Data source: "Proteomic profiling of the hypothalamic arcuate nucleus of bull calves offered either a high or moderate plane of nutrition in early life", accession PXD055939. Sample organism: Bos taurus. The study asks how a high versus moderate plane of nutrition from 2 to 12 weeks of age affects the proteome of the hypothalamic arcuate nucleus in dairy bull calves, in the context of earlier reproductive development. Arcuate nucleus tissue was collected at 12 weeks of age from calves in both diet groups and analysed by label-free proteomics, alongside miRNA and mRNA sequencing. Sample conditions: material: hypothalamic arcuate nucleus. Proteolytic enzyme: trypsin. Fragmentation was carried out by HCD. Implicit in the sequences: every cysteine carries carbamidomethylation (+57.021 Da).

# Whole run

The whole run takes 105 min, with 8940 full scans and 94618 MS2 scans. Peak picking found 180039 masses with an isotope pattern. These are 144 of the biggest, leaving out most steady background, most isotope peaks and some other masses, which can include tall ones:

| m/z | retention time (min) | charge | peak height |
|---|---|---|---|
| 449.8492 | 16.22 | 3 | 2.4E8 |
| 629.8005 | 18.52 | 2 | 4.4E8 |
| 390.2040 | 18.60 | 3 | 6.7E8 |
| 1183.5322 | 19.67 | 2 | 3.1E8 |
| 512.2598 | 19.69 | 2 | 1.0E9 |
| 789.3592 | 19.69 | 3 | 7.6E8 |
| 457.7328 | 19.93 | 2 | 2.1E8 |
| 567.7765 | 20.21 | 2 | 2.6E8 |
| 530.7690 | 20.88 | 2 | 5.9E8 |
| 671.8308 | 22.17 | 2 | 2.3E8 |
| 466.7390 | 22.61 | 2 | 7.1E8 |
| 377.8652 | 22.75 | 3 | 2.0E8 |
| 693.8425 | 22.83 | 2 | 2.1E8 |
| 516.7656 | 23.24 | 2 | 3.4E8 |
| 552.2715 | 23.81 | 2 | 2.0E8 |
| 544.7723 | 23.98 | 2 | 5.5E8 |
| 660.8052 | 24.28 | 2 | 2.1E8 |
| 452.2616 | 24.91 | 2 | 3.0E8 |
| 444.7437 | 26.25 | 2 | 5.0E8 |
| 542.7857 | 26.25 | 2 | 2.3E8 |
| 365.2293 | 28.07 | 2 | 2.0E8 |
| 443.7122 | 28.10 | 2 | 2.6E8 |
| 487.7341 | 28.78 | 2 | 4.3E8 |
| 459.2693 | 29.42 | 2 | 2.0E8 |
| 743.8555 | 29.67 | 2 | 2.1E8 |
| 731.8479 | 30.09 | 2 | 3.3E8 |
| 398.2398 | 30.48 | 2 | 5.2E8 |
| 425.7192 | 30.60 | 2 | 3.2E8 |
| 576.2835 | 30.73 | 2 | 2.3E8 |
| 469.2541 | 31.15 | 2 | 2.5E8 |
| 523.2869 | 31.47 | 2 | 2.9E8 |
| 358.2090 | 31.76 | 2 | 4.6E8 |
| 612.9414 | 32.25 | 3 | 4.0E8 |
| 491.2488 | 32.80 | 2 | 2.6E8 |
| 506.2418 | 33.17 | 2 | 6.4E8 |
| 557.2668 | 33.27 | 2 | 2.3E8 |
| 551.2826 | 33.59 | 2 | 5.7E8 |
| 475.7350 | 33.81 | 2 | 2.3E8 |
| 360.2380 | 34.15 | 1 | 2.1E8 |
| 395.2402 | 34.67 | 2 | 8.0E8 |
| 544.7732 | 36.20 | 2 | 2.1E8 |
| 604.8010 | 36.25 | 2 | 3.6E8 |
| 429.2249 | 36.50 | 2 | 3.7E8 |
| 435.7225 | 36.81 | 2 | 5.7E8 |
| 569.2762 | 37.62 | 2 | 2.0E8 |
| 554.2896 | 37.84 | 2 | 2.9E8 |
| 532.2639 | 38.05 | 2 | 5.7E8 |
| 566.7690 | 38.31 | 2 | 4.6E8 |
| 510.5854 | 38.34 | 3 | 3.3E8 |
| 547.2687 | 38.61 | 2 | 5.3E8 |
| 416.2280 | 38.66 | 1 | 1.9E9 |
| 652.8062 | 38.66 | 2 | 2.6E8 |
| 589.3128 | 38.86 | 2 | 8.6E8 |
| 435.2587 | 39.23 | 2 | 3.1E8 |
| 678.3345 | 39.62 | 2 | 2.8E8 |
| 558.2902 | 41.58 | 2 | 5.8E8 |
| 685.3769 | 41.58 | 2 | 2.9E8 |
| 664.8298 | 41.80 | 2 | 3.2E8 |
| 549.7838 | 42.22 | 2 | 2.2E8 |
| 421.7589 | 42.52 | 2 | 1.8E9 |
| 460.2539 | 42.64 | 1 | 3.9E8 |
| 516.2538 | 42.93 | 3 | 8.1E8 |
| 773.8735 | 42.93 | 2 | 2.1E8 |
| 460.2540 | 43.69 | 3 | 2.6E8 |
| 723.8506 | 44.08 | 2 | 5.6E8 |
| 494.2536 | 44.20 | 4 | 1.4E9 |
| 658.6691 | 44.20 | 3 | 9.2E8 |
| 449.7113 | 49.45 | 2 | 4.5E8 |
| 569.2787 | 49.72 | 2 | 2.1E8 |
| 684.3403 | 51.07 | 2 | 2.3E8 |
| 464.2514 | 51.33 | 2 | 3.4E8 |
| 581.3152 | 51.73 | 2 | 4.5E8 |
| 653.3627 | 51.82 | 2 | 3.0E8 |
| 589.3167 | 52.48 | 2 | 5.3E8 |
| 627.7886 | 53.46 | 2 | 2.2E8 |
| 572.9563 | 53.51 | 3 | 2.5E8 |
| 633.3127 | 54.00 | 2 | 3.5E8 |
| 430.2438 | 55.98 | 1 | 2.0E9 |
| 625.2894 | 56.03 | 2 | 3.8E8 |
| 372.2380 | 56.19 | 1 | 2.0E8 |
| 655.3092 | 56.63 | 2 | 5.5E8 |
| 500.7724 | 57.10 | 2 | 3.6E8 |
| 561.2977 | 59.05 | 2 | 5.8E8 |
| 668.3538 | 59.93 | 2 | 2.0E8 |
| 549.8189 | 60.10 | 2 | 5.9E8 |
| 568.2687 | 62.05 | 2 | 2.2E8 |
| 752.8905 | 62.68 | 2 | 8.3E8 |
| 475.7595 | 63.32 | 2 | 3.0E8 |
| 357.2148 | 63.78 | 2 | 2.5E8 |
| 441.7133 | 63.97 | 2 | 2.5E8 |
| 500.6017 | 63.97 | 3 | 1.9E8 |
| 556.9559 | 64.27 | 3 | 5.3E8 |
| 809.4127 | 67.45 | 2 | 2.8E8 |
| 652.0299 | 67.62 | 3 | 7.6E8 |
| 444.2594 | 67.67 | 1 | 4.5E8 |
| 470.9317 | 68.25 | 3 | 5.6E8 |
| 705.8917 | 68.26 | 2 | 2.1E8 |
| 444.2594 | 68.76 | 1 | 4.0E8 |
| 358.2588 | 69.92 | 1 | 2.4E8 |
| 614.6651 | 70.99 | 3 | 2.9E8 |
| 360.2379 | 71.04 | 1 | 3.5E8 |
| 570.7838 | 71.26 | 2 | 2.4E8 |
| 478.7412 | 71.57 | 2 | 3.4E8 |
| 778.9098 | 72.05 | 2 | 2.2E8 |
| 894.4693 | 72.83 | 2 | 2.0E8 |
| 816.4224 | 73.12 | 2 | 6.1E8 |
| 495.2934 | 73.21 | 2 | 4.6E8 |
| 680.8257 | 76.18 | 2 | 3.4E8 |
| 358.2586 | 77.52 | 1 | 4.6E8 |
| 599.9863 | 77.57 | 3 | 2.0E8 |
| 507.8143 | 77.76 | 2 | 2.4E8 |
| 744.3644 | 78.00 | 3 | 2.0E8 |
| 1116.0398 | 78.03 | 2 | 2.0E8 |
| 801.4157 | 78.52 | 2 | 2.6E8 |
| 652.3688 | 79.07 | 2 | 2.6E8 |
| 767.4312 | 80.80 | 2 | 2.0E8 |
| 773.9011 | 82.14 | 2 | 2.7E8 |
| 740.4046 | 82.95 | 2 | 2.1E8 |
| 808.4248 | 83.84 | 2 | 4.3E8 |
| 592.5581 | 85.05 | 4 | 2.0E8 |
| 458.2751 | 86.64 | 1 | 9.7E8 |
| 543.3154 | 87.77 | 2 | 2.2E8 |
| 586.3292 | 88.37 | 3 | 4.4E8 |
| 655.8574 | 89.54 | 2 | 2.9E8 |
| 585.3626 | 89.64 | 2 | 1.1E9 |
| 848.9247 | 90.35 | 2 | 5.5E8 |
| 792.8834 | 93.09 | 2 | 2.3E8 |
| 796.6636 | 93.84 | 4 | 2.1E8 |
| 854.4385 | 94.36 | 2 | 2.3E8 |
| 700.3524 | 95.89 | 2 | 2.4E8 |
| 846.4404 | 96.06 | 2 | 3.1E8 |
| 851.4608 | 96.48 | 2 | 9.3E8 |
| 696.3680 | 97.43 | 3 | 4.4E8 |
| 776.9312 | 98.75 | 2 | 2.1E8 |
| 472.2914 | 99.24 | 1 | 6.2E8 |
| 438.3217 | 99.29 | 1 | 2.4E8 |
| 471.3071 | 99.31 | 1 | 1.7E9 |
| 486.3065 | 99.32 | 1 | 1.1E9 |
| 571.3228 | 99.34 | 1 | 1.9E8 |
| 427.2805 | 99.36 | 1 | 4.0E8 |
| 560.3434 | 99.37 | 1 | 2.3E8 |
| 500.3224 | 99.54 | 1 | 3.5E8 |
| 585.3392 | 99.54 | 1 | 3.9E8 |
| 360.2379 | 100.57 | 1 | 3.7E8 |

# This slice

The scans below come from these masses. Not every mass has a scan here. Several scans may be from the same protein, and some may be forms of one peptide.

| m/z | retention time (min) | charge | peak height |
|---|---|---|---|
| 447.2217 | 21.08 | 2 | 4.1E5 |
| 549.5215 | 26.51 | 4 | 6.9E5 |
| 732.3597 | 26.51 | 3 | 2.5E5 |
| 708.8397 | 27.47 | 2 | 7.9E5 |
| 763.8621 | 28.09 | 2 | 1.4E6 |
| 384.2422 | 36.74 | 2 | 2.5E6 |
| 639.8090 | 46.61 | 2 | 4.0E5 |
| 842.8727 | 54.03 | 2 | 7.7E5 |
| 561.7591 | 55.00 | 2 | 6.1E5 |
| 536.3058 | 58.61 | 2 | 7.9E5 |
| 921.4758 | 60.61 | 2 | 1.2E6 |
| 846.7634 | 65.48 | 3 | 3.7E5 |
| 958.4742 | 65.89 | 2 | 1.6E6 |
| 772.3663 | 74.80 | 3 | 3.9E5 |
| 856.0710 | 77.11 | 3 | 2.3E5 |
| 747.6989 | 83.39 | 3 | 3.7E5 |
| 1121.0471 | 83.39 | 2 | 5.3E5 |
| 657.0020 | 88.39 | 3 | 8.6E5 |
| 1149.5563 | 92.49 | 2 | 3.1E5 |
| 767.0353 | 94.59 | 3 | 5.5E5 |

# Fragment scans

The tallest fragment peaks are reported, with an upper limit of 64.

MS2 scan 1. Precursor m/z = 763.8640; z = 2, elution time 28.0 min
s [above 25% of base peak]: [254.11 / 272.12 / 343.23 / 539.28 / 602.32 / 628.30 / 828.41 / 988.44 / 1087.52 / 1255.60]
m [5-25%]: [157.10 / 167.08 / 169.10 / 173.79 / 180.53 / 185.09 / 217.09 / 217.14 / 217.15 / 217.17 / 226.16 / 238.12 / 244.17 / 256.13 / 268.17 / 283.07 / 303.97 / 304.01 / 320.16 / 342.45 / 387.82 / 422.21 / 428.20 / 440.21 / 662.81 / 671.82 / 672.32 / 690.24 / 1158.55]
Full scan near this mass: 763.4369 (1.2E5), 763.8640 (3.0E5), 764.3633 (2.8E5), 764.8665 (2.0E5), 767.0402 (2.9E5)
Proposed sequence: PSSPAVCPEPSSSPK
Est. probability: 0.99
From: Microtubule-associated protein (MAPT, A0A452DJJ9)
Peak annotations: y2+ 244.17, y6+ 602.32, y8+ 828.41, y9+ 988.44, y10+ 1087.52, y11+ 1158.55, y12+ 1255.60, y12++ 628.30, y13++ 671.82, b2+ 185.09, b3+ 272.12, b5+ 440.21, b6+ 539.28, y2-H2O+ 226.16, y13-H2O++ 662.81, b2-H2O+ 167.08, b3-H2O+ 254.11, b5-H2O+ 422.21, a2+ 157.10, int(PA) 169.10, int(SPA-H2O) 238.12, int(SPA) 256.13, int(PAV) 268.17, int(PAVC) 428.20, y13++ iso1 672.32

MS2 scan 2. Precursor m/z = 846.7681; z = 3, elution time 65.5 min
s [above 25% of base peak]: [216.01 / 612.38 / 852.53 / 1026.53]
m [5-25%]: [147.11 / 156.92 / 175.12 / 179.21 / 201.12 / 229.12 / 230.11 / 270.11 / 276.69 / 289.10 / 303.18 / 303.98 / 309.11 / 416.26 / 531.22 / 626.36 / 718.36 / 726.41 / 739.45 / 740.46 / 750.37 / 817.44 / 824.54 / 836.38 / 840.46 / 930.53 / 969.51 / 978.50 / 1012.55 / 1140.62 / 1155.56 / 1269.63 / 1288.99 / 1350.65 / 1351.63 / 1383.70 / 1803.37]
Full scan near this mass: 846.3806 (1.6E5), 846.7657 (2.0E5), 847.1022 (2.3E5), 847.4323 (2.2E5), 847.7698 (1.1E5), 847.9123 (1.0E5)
Proposed sequence: LRNIELICQENEGENNPVLQR
Est. probability: 0.90
From: Microtubule-associated protein RP/EB family member 1 (MAPRE1, Q3ZBD9)
Peak annotations: y1+ 175.12, y2+ 303.18, y3+ 416.26, y5+ 612.38, y6+ 726.41, y7+ 840.46, y8+ 969.51, y9+ 1026.53, y10+ 1155.56, y11+ 1269.63, b5+ 626.36, b6+ 739.45, b7+ 852.53, b8+ 1012.55, b9+ 1140.62, b11+ 1383.70, int(CQ) 289.10, int(ICQE) 531.22

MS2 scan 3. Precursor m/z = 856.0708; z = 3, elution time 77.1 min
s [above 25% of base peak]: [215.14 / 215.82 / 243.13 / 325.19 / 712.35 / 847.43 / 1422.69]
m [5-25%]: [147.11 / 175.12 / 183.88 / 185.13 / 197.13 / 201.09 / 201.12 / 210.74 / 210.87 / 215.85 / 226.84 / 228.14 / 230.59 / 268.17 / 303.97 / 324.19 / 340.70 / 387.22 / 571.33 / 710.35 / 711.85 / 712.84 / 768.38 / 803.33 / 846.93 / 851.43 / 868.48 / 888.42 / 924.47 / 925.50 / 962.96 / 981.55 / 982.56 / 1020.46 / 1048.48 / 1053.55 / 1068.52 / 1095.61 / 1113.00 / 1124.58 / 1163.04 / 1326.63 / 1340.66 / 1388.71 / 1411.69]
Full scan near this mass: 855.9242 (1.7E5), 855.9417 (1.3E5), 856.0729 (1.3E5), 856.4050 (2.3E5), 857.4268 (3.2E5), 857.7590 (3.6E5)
Proposed sequence: ELVEGDMQELPEQLQEHAVEDK
Est. probability: 0.90
From: a variant or close relative of Scaffold attachment factor B (SAFB, A0AAF6DM79)
Peak annotations: y1+ 147.11, y9+ 1068.52, y12+ 1422.69, y12++ 711.85, y13++ 768.38, y18++ 1048.48, y19++ 1113.00, b2+ 243.13, y15-NH3++ 888.42, b3-H2O+ 324.19, a2+ 215.14

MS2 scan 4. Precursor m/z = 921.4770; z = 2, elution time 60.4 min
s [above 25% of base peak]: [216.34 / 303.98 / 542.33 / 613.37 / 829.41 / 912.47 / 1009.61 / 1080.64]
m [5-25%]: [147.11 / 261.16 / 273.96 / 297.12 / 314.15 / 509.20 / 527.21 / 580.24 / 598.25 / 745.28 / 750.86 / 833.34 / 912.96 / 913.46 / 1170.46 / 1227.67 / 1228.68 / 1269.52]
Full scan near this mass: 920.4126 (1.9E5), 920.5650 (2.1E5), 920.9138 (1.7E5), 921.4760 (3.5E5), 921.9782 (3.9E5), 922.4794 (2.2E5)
Proposed sequence: QGQETAM[Oxidation]APSLVAPALNK
Est. probability: 0.90
From: Microtubule-associated protein RP/EB family member 1 (MAPRE1, Q3ZBD9)
Peak annotations: y1+ 147.11, y2+ 261.16, y5+ 542.33, y6+ 613.37, y10+ 1009.61, y11+ 1080.64, y12+ 1227.67, b3+ 314.15, b8+ 833.34, b3-NH3+ 297.12, b5-NH3+ 527.21, b6-NH3+ 598.25, b7-NH3+ 745.28, prec-H2O++ 912.47, prec-NH3++ 912.96, prec-NH3++ iso1 913.46

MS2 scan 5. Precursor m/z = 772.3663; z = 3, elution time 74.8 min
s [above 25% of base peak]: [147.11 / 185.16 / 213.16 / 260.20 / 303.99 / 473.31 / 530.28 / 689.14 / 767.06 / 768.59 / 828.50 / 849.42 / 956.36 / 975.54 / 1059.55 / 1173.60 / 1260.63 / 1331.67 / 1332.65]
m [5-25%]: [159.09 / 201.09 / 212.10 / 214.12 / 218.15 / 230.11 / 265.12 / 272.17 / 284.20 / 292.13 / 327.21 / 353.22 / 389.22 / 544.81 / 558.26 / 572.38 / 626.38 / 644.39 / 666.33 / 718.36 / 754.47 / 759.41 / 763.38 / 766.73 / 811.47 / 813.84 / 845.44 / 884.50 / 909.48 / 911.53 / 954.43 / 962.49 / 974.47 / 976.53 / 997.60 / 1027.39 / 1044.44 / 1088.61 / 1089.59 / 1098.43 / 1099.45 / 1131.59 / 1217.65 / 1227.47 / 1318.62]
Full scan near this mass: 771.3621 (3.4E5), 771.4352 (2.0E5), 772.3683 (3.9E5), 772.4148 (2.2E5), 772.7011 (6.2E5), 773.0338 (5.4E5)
Proposed sequence: NPGVGN[Deamidated]GDDEAAELM[Oxidation]QQVNVLK
Est. probability: 0.85
From: Microtubule-associated protein RP/EB family member 1 (MAPRE1, Q3ZBD9)
Peak annotations: y1+ 147.11, y2+ 260.20, y4+ 473.31, y5+ 572.38, y7+ 828.50, y8+ 975.54, y9+ 1088.61, y9++ 544.81, y10+ 1217.65, y18++ 974.47, b2+ 212.10, b10+ 956.36, b11+ 1027.39, b12+ 1098.43, b13+ 1227.47, y7-NH3+ 811.47, y8-CH4SO+ 911.53, int(GVG) 214.12, int(NVL) 327.21

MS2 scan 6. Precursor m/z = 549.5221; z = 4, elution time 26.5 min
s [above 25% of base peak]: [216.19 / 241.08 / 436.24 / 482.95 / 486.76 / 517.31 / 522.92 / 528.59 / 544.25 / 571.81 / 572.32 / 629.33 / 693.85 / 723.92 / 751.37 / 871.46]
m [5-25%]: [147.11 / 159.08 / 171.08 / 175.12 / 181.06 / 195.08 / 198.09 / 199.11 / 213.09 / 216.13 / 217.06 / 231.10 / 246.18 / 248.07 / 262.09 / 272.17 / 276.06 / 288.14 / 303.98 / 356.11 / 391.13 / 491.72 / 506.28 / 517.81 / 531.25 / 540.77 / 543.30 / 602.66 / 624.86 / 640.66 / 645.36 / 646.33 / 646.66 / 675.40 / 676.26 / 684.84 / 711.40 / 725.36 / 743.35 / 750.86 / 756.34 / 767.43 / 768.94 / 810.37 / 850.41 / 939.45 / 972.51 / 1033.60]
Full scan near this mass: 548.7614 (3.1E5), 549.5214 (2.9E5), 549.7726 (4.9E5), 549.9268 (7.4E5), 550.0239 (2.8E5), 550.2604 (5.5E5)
Proposed sequence: EEDCQSPTSKPPKPEQPLK
Est. probability: 0.90
From: Eukaryotic translation initiation factor 4B (EIF4B, F1MYS7)
Peak annotations: y1+ 147.11, y6+ 711.40, y9+ 1033.60, y9++ 517.31, y11++ 624.86, y12++ 675.40, y13++ 723.92, y13+++ 482.95, y14++ 767.43, y17+++ 646.33, b2-H2O+ 241.08, b3-H2O+ 356.11, a2+ 231.10, y17+++ iso1 646.66
Likely co-fragmented peptide: M[Oxidation]NEDGLTPEQRVDK (3+), giving b2+ 262.09, b3+ 391.13, b6+ 676.26, y7+ 871.46, y8+ 972.51

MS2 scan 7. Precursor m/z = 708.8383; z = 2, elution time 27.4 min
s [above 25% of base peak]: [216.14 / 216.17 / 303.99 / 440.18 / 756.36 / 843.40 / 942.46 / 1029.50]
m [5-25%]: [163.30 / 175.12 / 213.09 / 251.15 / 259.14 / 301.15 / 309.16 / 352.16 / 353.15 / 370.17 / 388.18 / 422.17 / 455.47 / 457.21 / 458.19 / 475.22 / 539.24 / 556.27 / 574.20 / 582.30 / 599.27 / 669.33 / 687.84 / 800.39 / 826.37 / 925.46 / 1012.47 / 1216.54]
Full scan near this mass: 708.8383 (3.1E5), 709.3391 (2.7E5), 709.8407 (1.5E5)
Proposed sequence: no reliable match

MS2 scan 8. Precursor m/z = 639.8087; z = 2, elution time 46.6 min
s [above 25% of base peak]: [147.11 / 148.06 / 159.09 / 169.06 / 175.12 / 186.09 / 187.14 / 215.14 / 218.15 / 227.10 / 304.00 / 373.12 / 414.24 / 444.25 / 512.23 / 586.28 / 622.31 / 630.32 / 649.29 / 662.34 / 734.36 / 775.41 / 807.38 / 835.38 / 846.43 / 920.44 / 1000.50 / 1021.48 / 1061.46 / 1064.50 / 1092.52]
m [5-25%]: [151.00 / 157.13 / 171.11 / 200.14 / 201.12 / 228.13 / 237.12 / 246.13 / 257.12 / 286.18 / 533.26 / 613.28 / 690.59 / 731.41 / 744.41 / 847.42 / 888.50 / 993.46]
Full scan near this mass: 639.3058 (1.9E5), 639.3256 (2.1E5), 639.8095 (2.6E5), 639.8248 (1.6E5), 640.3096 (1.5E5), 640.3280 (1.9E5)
Proposed sequence: RDDVYWPEAK
Est. probability: 0.90
From: Scaffold attachment factor B (SAFB, A0AAF6DM79)
Peak annotations: y1+ 147.11, y2+ 218.15, y4+ 444.25, y5+ 630.32, b5+ 649.29, b6+ 835.38, b8+ 1061.46, y2-H2O+ 200.14, y2-NH3+ 201.12, a6+ 807.38, Imm-W 159.09

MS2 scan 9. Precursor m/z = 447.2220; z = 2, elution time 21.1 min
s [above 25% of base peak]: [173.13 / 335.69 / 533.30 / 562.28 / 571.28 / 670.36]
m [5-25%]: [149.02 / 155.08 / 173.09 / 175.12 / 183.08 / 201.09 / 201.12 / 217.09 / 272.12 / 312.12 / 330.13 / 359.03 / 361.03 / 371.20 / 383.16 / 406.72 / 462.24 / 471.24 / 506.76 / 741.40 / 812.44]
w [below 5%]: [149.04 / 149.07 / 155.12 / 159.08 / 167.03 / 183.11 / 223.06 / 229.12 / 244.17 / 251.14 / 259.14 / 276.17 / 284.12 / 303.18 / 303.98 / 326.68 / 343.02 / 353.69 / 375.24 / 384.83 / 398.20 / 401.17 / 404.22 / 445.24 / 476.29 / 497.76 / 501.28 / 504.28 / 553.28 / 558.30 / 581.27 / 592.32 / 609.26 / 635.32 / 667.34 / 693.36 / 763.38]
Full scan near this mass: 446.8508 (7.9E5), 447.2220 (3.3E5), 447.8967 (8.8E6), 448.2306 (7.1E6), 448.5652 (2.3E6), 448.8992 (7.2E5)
Proposed sequence: EATFSNPK
Est. probability: 0.90
From: Cold shock domain-containing protein E1 (CSDE1, A0A3Q1ML77)
Peak annotations: y2+ 244.17, y4+ 445.24, y5+ 592.32, y6+ 693.36, b2+ 201.09, b2-H2O+ 183.08, b3-H2O+ 284.12, a2+ 173.09

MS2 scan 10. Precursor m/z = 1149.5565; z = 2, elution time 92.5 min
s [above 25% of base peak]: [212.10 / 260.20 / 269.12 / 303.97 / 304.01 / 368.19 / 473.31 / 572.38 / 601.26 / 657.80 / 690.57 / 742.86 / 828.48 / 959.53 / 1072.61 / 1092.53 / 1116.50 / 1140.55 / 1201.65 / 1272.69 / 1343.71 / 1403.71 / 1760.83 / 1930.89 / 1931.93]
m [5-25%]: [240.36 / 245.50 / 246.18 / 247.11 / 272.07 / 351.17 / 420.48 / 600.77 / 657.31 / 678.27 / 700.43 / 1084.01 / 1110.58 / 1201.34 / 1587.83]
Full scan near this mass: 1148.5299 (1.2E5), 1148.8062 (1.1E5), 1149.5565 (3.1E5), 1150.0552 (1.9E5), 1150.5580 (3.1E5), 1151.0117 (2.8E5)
Relative to scan 5, this peptide measures about 16.98 Da lighter. Recurring here: that scan's b2+, y2+, y4+, y5+ and y7+.
Proposed sequence: NPGVGNGDDEAAELMQQVNVLK
Est. probability: 0.99
From: Microtubule-associated protein RP/EB family member 1 (MAPRE1, Q3ZBD9)
Peak annotations: y2+ 260.20, y4+ 473.31, y5+ 572.38, y6+ 700.43, y7+ 828.48, y8+ 959.53, y9+ 1072.61, y10+ 1201.65, y11+ 1272.69, y12+ 1343.71, y14+ 1587.83, y18+ 1930.89, y21++ 1092.53, b2+ 212.10, b3+ 269.12, b4+ 368.19, y21-NH3++ 1084.01, b4-NH3+ 351.17, prec-H2O++ 1140.55

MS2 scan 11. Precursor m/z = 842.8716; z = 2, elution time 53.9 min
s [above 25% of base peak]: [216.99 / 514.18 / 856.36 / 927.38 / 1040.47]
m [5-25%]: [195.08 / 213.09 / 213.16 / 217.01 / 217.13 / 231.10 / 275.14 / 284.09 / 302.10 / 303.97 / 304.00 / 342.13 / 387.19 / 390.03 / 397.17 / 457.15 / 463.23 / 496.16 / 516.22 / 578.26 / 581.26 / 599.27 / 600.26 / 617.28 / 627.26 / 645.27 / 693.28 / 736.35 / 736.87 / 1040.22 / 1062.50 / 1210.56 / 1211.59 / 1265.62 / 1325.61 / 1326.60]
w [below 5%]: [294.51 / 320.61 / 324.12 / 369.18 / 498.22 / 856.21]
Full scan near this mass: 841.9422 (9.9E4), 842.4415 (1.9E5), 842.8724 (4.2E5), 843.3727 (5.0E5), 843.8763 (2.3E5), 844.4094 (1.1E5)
Proposed sequence: ETEDGIIAYDDCGVK
Est. probability: 0.99
From: Cold shock domain-containing protein E1 (CSDE1, A0A3Q1ML77)
Peak annotations: y4+ 463.23, y5+ 578.26, y6+ 693.28, y7+ 856.36, y8+ 927.38, y9+ 1040.47, y11+ 1210.56, y12+ 1325.61, b2+ 231.10, b6+ 645.27, b2-H2O+ 213.09, b3-H2O+ 342.13, b4-H2O+ 457.15, b5-H2O+ 514.18, b6-H2O+ 627.26, a6+ 617.28, int(EDG-H2O) 284.09, int(EDG) 302.10, y12+ iso1 1326.60

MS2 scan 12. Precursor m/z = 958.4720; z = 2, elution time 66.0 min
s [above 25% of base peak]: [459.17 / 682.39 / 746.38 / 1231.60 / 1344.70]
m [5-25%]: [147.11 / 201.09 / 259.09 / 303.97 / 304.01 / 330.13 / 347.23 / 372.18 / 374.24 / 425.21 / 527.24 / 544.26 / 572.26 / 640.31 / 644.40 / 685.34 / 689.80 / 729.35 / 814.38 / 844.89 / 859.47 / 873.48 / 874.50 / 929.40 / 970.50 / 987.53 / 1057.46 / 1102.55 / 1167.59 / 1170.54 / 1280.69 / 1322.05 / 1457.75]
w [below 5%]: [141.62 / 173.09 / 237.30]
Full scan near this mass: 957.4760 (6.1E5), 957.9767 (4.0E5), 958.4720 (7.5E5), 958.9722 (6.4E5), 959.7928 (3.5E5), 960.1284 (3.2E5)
Proposed sequence: AEEEILEDQLPM[Oxidation]QNLK
Est. probability: 0.80
Not ruled out: AEEEILEDQLP[Oxidation]MQNLK (prob. 0.20)
From: NADH:ubiquinone oxidoreductase subunit V3 (NDUFV3, A0A3Q1N7L1)
Peak annotations (best match): y1+ 147.11, y3+ 374.24, y6+ 746.38, y7+ 859.47, y8+ 987.53, y9+ 1102.55, y10+ 1231.60, y11+ 1344.70, y12+ 1457.75, b2+ 201.09, b3+ 330.13, b4+ 459.17, b5+ 572.26, b6+ 685.34, b7+ 814.38, b8+ 929.40, b9+ 1057.46, b10+ 1170.54, y6-CH4SO+ 682.39, y6-NH3+ 729.35, y8-NH3+ 970.50, y10-CH4SO+ 1167.59, a2+ 173.09, a5+ 544.26, int(EE) 259.09, int(EEI) 372.18

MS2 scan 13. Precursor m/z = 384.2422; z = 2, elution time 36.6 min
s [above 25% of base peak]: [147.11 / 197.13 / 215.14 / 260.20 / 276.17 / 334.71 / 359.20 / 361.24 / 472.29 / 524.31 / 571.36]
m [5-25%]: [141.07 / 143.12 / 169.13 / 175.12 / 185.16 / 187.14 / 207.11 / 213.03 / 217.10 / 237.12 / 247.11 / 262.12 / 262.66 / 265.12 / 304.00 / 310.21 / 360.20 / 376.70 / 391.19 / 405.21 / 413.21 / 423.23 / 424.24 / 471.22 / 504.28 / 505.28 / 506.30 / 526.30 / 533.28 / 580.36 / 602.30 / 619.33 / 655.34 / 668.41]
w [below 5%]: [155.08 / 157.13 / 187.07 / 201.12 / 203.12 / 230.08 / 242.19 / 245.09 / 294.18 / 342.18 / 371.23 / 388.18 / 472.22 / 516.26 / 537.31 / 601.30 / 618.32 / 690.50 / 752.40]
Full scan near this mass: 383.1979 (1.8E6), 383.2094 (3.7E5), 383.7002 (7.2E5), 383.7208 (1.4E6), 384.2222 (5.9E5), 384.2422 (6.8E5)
Proposed sequence: VPVIPSR
Est. probability: 0.99
From: Prolargin (PRELP, Q9GKN8)
Peak annotations: y1+ 175.12, y3+ 359.20, y4+ 472.29, y5+ 571.36, y6+ 668.41, y6++ 334.71, b2+ 197.13, y3-NH3+ 342.18, a2+ 169.13, int(PVI) 310.21

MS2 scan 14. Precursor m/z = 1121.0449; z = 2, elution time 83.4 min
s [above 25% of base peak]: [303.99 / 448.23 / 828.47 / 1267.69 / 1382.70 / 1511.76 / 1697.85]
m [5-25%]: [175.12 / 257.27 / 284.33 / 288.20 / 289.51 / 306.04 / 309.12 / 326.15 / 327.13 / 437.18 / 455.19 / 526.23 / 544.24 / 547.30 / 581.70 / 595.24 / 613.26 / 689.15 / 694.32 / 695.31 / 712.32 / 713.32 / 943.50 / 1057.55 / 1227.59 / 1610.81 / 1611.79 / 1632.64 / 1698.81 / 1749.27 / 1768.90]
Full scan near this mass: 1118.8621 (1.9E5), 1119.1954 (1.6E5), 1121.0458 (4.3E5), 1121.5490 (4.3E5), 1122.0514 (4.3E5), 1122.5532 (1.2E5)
Proposed sequence: ENTQASVEDPLNDPALVCIR
Est. probability: 0.99
From: TMEM117 protein (TMEM117, A6QQU3)
Peak annotations: y1+ 175.12, y2+ 288.20, y3+ 448.23, y4+ 547.30, y7+ 828.47, y8+ 943.50, y9+ 1057.55, y11+ 1267.69, y12+ 1382.70, y13+ 1511.76, y14+ 1610.81, y15+ 1697.85, y16+ 1768.90, b5+ 544.24, b3-H2O+ 327.13, b4-H2O+ 455.19, b5-H2O+ 526.23, b6-H2O+ 613.26, b7-H2O+ 712.32, b7-NH3+ 713.32

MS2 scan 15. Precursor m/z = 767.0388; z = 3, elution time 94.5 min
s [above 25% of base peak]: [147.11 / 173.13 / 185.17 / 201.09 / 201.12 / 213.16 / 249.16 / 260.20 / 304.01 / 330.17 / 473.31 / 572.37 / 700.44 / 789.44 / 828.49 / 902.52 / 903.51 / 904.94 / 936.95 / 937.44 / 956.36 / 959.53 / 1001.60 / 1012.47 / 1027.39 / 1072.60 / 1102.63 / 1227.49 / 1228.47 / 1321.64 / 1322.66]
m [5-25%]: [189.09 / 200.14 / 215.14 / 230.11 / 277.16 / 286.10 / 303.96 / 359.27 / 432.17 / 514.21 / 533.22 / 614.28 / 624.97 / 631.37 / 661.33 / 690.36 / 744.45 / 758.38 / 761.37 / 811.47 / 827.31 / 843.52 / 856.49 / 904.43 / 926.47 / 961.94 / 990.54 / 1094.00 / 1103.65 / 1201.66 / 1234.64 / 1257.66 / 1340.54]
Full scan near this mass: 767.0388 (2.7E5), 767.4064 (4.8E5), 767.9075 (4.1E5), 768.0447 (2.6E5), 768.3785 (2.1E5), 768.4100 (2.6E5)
Compared with scan 10, the neutral mass is about 1.00 Da heavier. Recurring here: scan 10's y2+, y4+, y5+, y6+, y7+, y8+, y9+ and y10+.
Proposed sequence: NPGVGN[Deamidated]GDDEAAELMQQVNVLK
Est. probability: 0.65
Not ruled out: N[Deamidated]PGVGNGDDEAAELMQQVNVLK (prob. 0.25)
From: Microtubule-associated protein RP/EB family member 1 (MAPRE1, Q3ZBD9)
Peak annotations (best match): y1+ 147.11, y2+ 260.20, y3+ 359.27, y4+ 473.31, y5+ 572.37, y6+ 700.44, y7+ 828.49, y8+ 959.53, y9+ 1072.60, y10+ 1201.66, b9+ 827.31, b10+ 956.36, b11+ 1027.39, b13+ 1227.49, b14+ 1340.54, y7-NH3+ 811.47, prec-NH3+++ 761.37

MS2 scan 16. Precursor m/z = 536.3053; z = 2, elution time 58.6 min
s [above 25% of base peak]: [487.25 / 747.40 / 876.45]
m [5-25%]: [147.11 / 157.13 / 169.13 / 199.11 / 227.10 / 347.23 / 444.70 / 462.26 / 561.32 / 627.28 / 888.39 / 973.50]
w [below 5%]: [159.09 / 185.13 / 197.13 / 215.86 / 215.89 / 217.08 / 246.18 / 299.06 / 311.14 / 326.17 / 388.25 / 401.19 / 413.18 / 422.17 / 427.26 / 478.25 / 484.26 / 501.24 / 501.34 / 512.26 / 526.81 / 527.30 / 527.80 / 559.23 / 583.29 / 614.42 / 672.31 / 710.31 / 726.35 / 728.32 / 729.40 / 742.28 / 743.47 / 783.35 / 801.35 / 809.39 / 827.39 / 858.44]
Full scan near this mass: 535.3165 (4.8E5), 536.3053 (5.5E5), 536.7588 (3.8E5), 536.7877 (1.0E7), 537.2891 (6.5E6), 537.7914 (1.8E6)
Proposed sequence: EAQELIGALK
Est. probability: 0.90
From: Cytospin-A (SPECC1L, A0A3Q1MCL9)
Peak annotations: y1+ 147.11, y4+ 388.25, y5+ 501.34, y6+ 614.42, y7+ 743.47, y8-H2O++ 427.26, b3-H2O+ 311.14, prec-H2O++ 527.30
Likely co-fragmented peptide: VPEWVDTVK (2+), giving b2+ 197.13, y2+ 246.18, b3+ 326.17, y3+ 347.23, y4+ 462.26, y5+ 561.32, b6+ 726.35, y6+ 747.40, b7+ 827.39, y7+ 876.45, y8+ 973.50

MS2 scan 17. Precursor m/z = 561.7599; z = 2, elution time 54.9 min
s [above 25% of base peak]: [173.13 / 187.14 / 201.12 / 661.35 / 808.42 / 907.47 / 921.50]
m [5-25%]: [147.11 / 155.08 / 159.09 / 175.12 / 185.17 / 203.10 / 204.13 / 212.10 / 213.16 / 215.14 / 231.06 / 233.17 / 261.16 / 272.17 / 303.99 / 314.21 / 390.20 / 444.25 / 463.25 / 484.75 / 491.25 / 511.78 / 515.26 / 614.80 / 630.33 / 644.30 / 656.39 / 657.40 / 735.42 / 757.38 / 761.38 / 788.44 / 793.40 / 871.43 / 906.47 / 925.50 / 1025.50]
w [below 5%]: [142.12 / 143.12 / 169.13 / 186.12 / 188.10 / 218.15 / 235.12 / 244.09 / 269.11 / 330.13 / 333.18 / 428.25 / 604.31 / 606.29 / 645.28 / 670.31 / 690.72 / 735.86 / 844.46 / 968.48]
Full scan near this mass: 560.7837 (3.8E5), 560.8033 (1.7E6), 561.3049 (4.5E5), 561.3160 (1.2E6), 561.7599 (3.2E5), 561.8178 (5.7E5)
Relative to scan 8, this peptide measures about 156.10 Da lighter. Shared peaks include that scan's y1+, y2+, y4+ and y5+.
Proposed sequence: DDVYWPEAK
Est. probability: 0.90
From: Scaffold attachment factor B (SAFB, A0AAF6DM79)
Peak annotations: y1+ 147.11, y2+ 218.15, y4+ 444.25, y5+ 630.33, b2+ 231.06, b3+ 330.13, y2-NH3+ 201.12, Imm-W 159.09
Likely co-fragmented peptide: TVIFVATGEGK (2+), giving y2+ 204.13, b3+ 314.21, y3+ 333.18, y4+ 390.20, y5+ 491.25, y7+ 661.35, y8+ 808.42, y9+ 921.50

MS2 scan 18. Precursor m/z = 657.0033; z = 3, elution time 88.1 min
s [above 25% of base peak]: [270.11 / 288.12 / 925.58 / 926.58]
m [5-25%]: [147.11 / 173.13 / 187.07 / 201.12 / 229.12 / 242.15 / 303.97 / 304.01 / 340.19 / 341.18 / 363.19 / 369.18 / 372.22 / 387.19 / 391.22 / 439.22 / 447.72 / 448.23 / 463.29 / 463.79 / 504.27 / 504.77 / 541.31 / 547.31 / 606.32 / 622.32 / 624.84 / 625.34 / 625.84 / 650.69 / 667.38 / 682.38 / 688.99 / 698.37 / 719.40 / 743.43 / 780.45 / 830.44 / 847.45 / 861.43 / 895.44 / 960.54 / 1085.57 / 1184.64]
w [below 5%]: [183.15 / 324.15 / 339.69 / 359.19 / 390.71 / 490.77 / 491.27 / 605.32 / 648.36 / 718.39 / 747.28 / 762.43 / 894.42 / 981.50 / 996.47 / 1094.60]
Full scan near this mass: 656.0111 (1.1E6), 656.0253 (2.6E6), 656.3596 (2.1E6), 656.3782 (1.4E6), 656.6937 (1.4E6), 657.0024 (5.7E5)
Proposed sequence: LQEVLDYLTNSASLQM[Oxidation]K
Est. probability: 0.90
From: NEDD8-activating enzyme E1 catalytic subunit (UBA3, A0A3Q1M200)
Peak annotations: y1+ 147.11, y5+ 622.32, y8+ 894.42, y8++ 447.72, b2+ 242.15, b6+ 698.37, b7+ 861.43, y8-CH4SO+ 830.44

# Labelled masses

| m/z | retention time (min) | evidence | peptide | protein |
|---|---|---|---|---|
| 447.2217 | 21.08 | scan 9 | EATFSNPK | CSDE1 |
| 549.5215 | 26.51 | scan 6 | EEDCQSPTSKPPKPEQPLK | EIF4B |
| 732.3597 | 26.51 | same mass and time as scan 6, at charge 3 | EEDCQSPTSKPPKPEQPLK | EIF4B |
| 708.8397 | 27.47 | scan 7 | no label | - |
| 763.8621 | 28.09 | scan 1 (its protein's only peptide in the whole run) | PSSPAVCPEPSSSPK | MAPT (rests on one peptide) |
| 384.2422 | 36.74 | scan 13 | VPVIPSR | PRELP |
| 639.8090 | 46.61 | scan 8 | RDDVYWPEAK | SAFB |
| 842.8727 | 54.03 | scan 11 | ETEDGIIAYDDCGVK | CSDE1 |
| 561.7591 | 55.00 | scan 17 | DDVYWPEAK | SAFB |
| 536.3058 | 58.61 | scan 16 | EAQELIGALK | SPECC1L |
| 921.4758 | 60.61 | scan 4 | QGQETAM[Oxidation]APSLVAPALNK | MAPRE1 |
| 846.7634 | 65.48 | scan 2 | LRNIELICQENEGENNPVLQR | MAPRE1 |
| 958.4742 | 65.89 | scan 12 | AEEEILEDQLPM[Oxidation]QNLK (site uncertain) | NDUFV3 |
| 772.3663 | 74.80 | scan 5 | NPGVGN[Deamidated]GDDEAAELM[Oxidation]QQVNVLK | MAPRE1 |
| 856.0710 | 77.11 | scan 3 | ELVEGDMQELPEQLQEHAVEDK | a variant or close relative of SAFB |
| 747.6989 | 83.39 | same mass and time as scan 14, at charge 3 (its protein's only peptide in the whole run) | ENTQASVEDPLNDPALVCIR | TMEM117 (rests on one peptide) |
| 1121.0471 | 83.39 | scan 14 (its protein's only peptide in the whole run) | ENTQASVEDPLNDPALVCIR | TMEM117 (rests on one peptide) |
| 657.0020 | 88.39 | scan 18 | LQEVLDYLTNSASLQM[Oxidation]K | UBA3 |
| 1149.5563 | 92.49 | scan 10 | NPGVGNGDDEAAELMQQVNVLK | MAPRE1 |
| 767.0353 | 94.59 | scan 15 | NPGVGN[Deamidated]GDDEAAELMQQVNVLK (site uncertain) | MAPRE1 |

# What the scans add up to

- Scans 2, 4, 5, 10 and 15: 3 peptides of Microtubule-associated protein RP/EB family member 1 (MAPRE1, Q3ZBD9). These scans cover residues 131-148, 183-204 and 221-241 of its 268 residues.
- Scans 3, 8 and 17: 3 peptides of Scaffold attachment factor B (SAFB, A0AAF6DM79) or of its close relatives.
- Scans 9 and 11: 2 peptides of Cold shock domain-containing protein E1 (CSDE1, A0A3Q1ML77). These scans cover residues 481-488 and 499-513 of its 844 residues.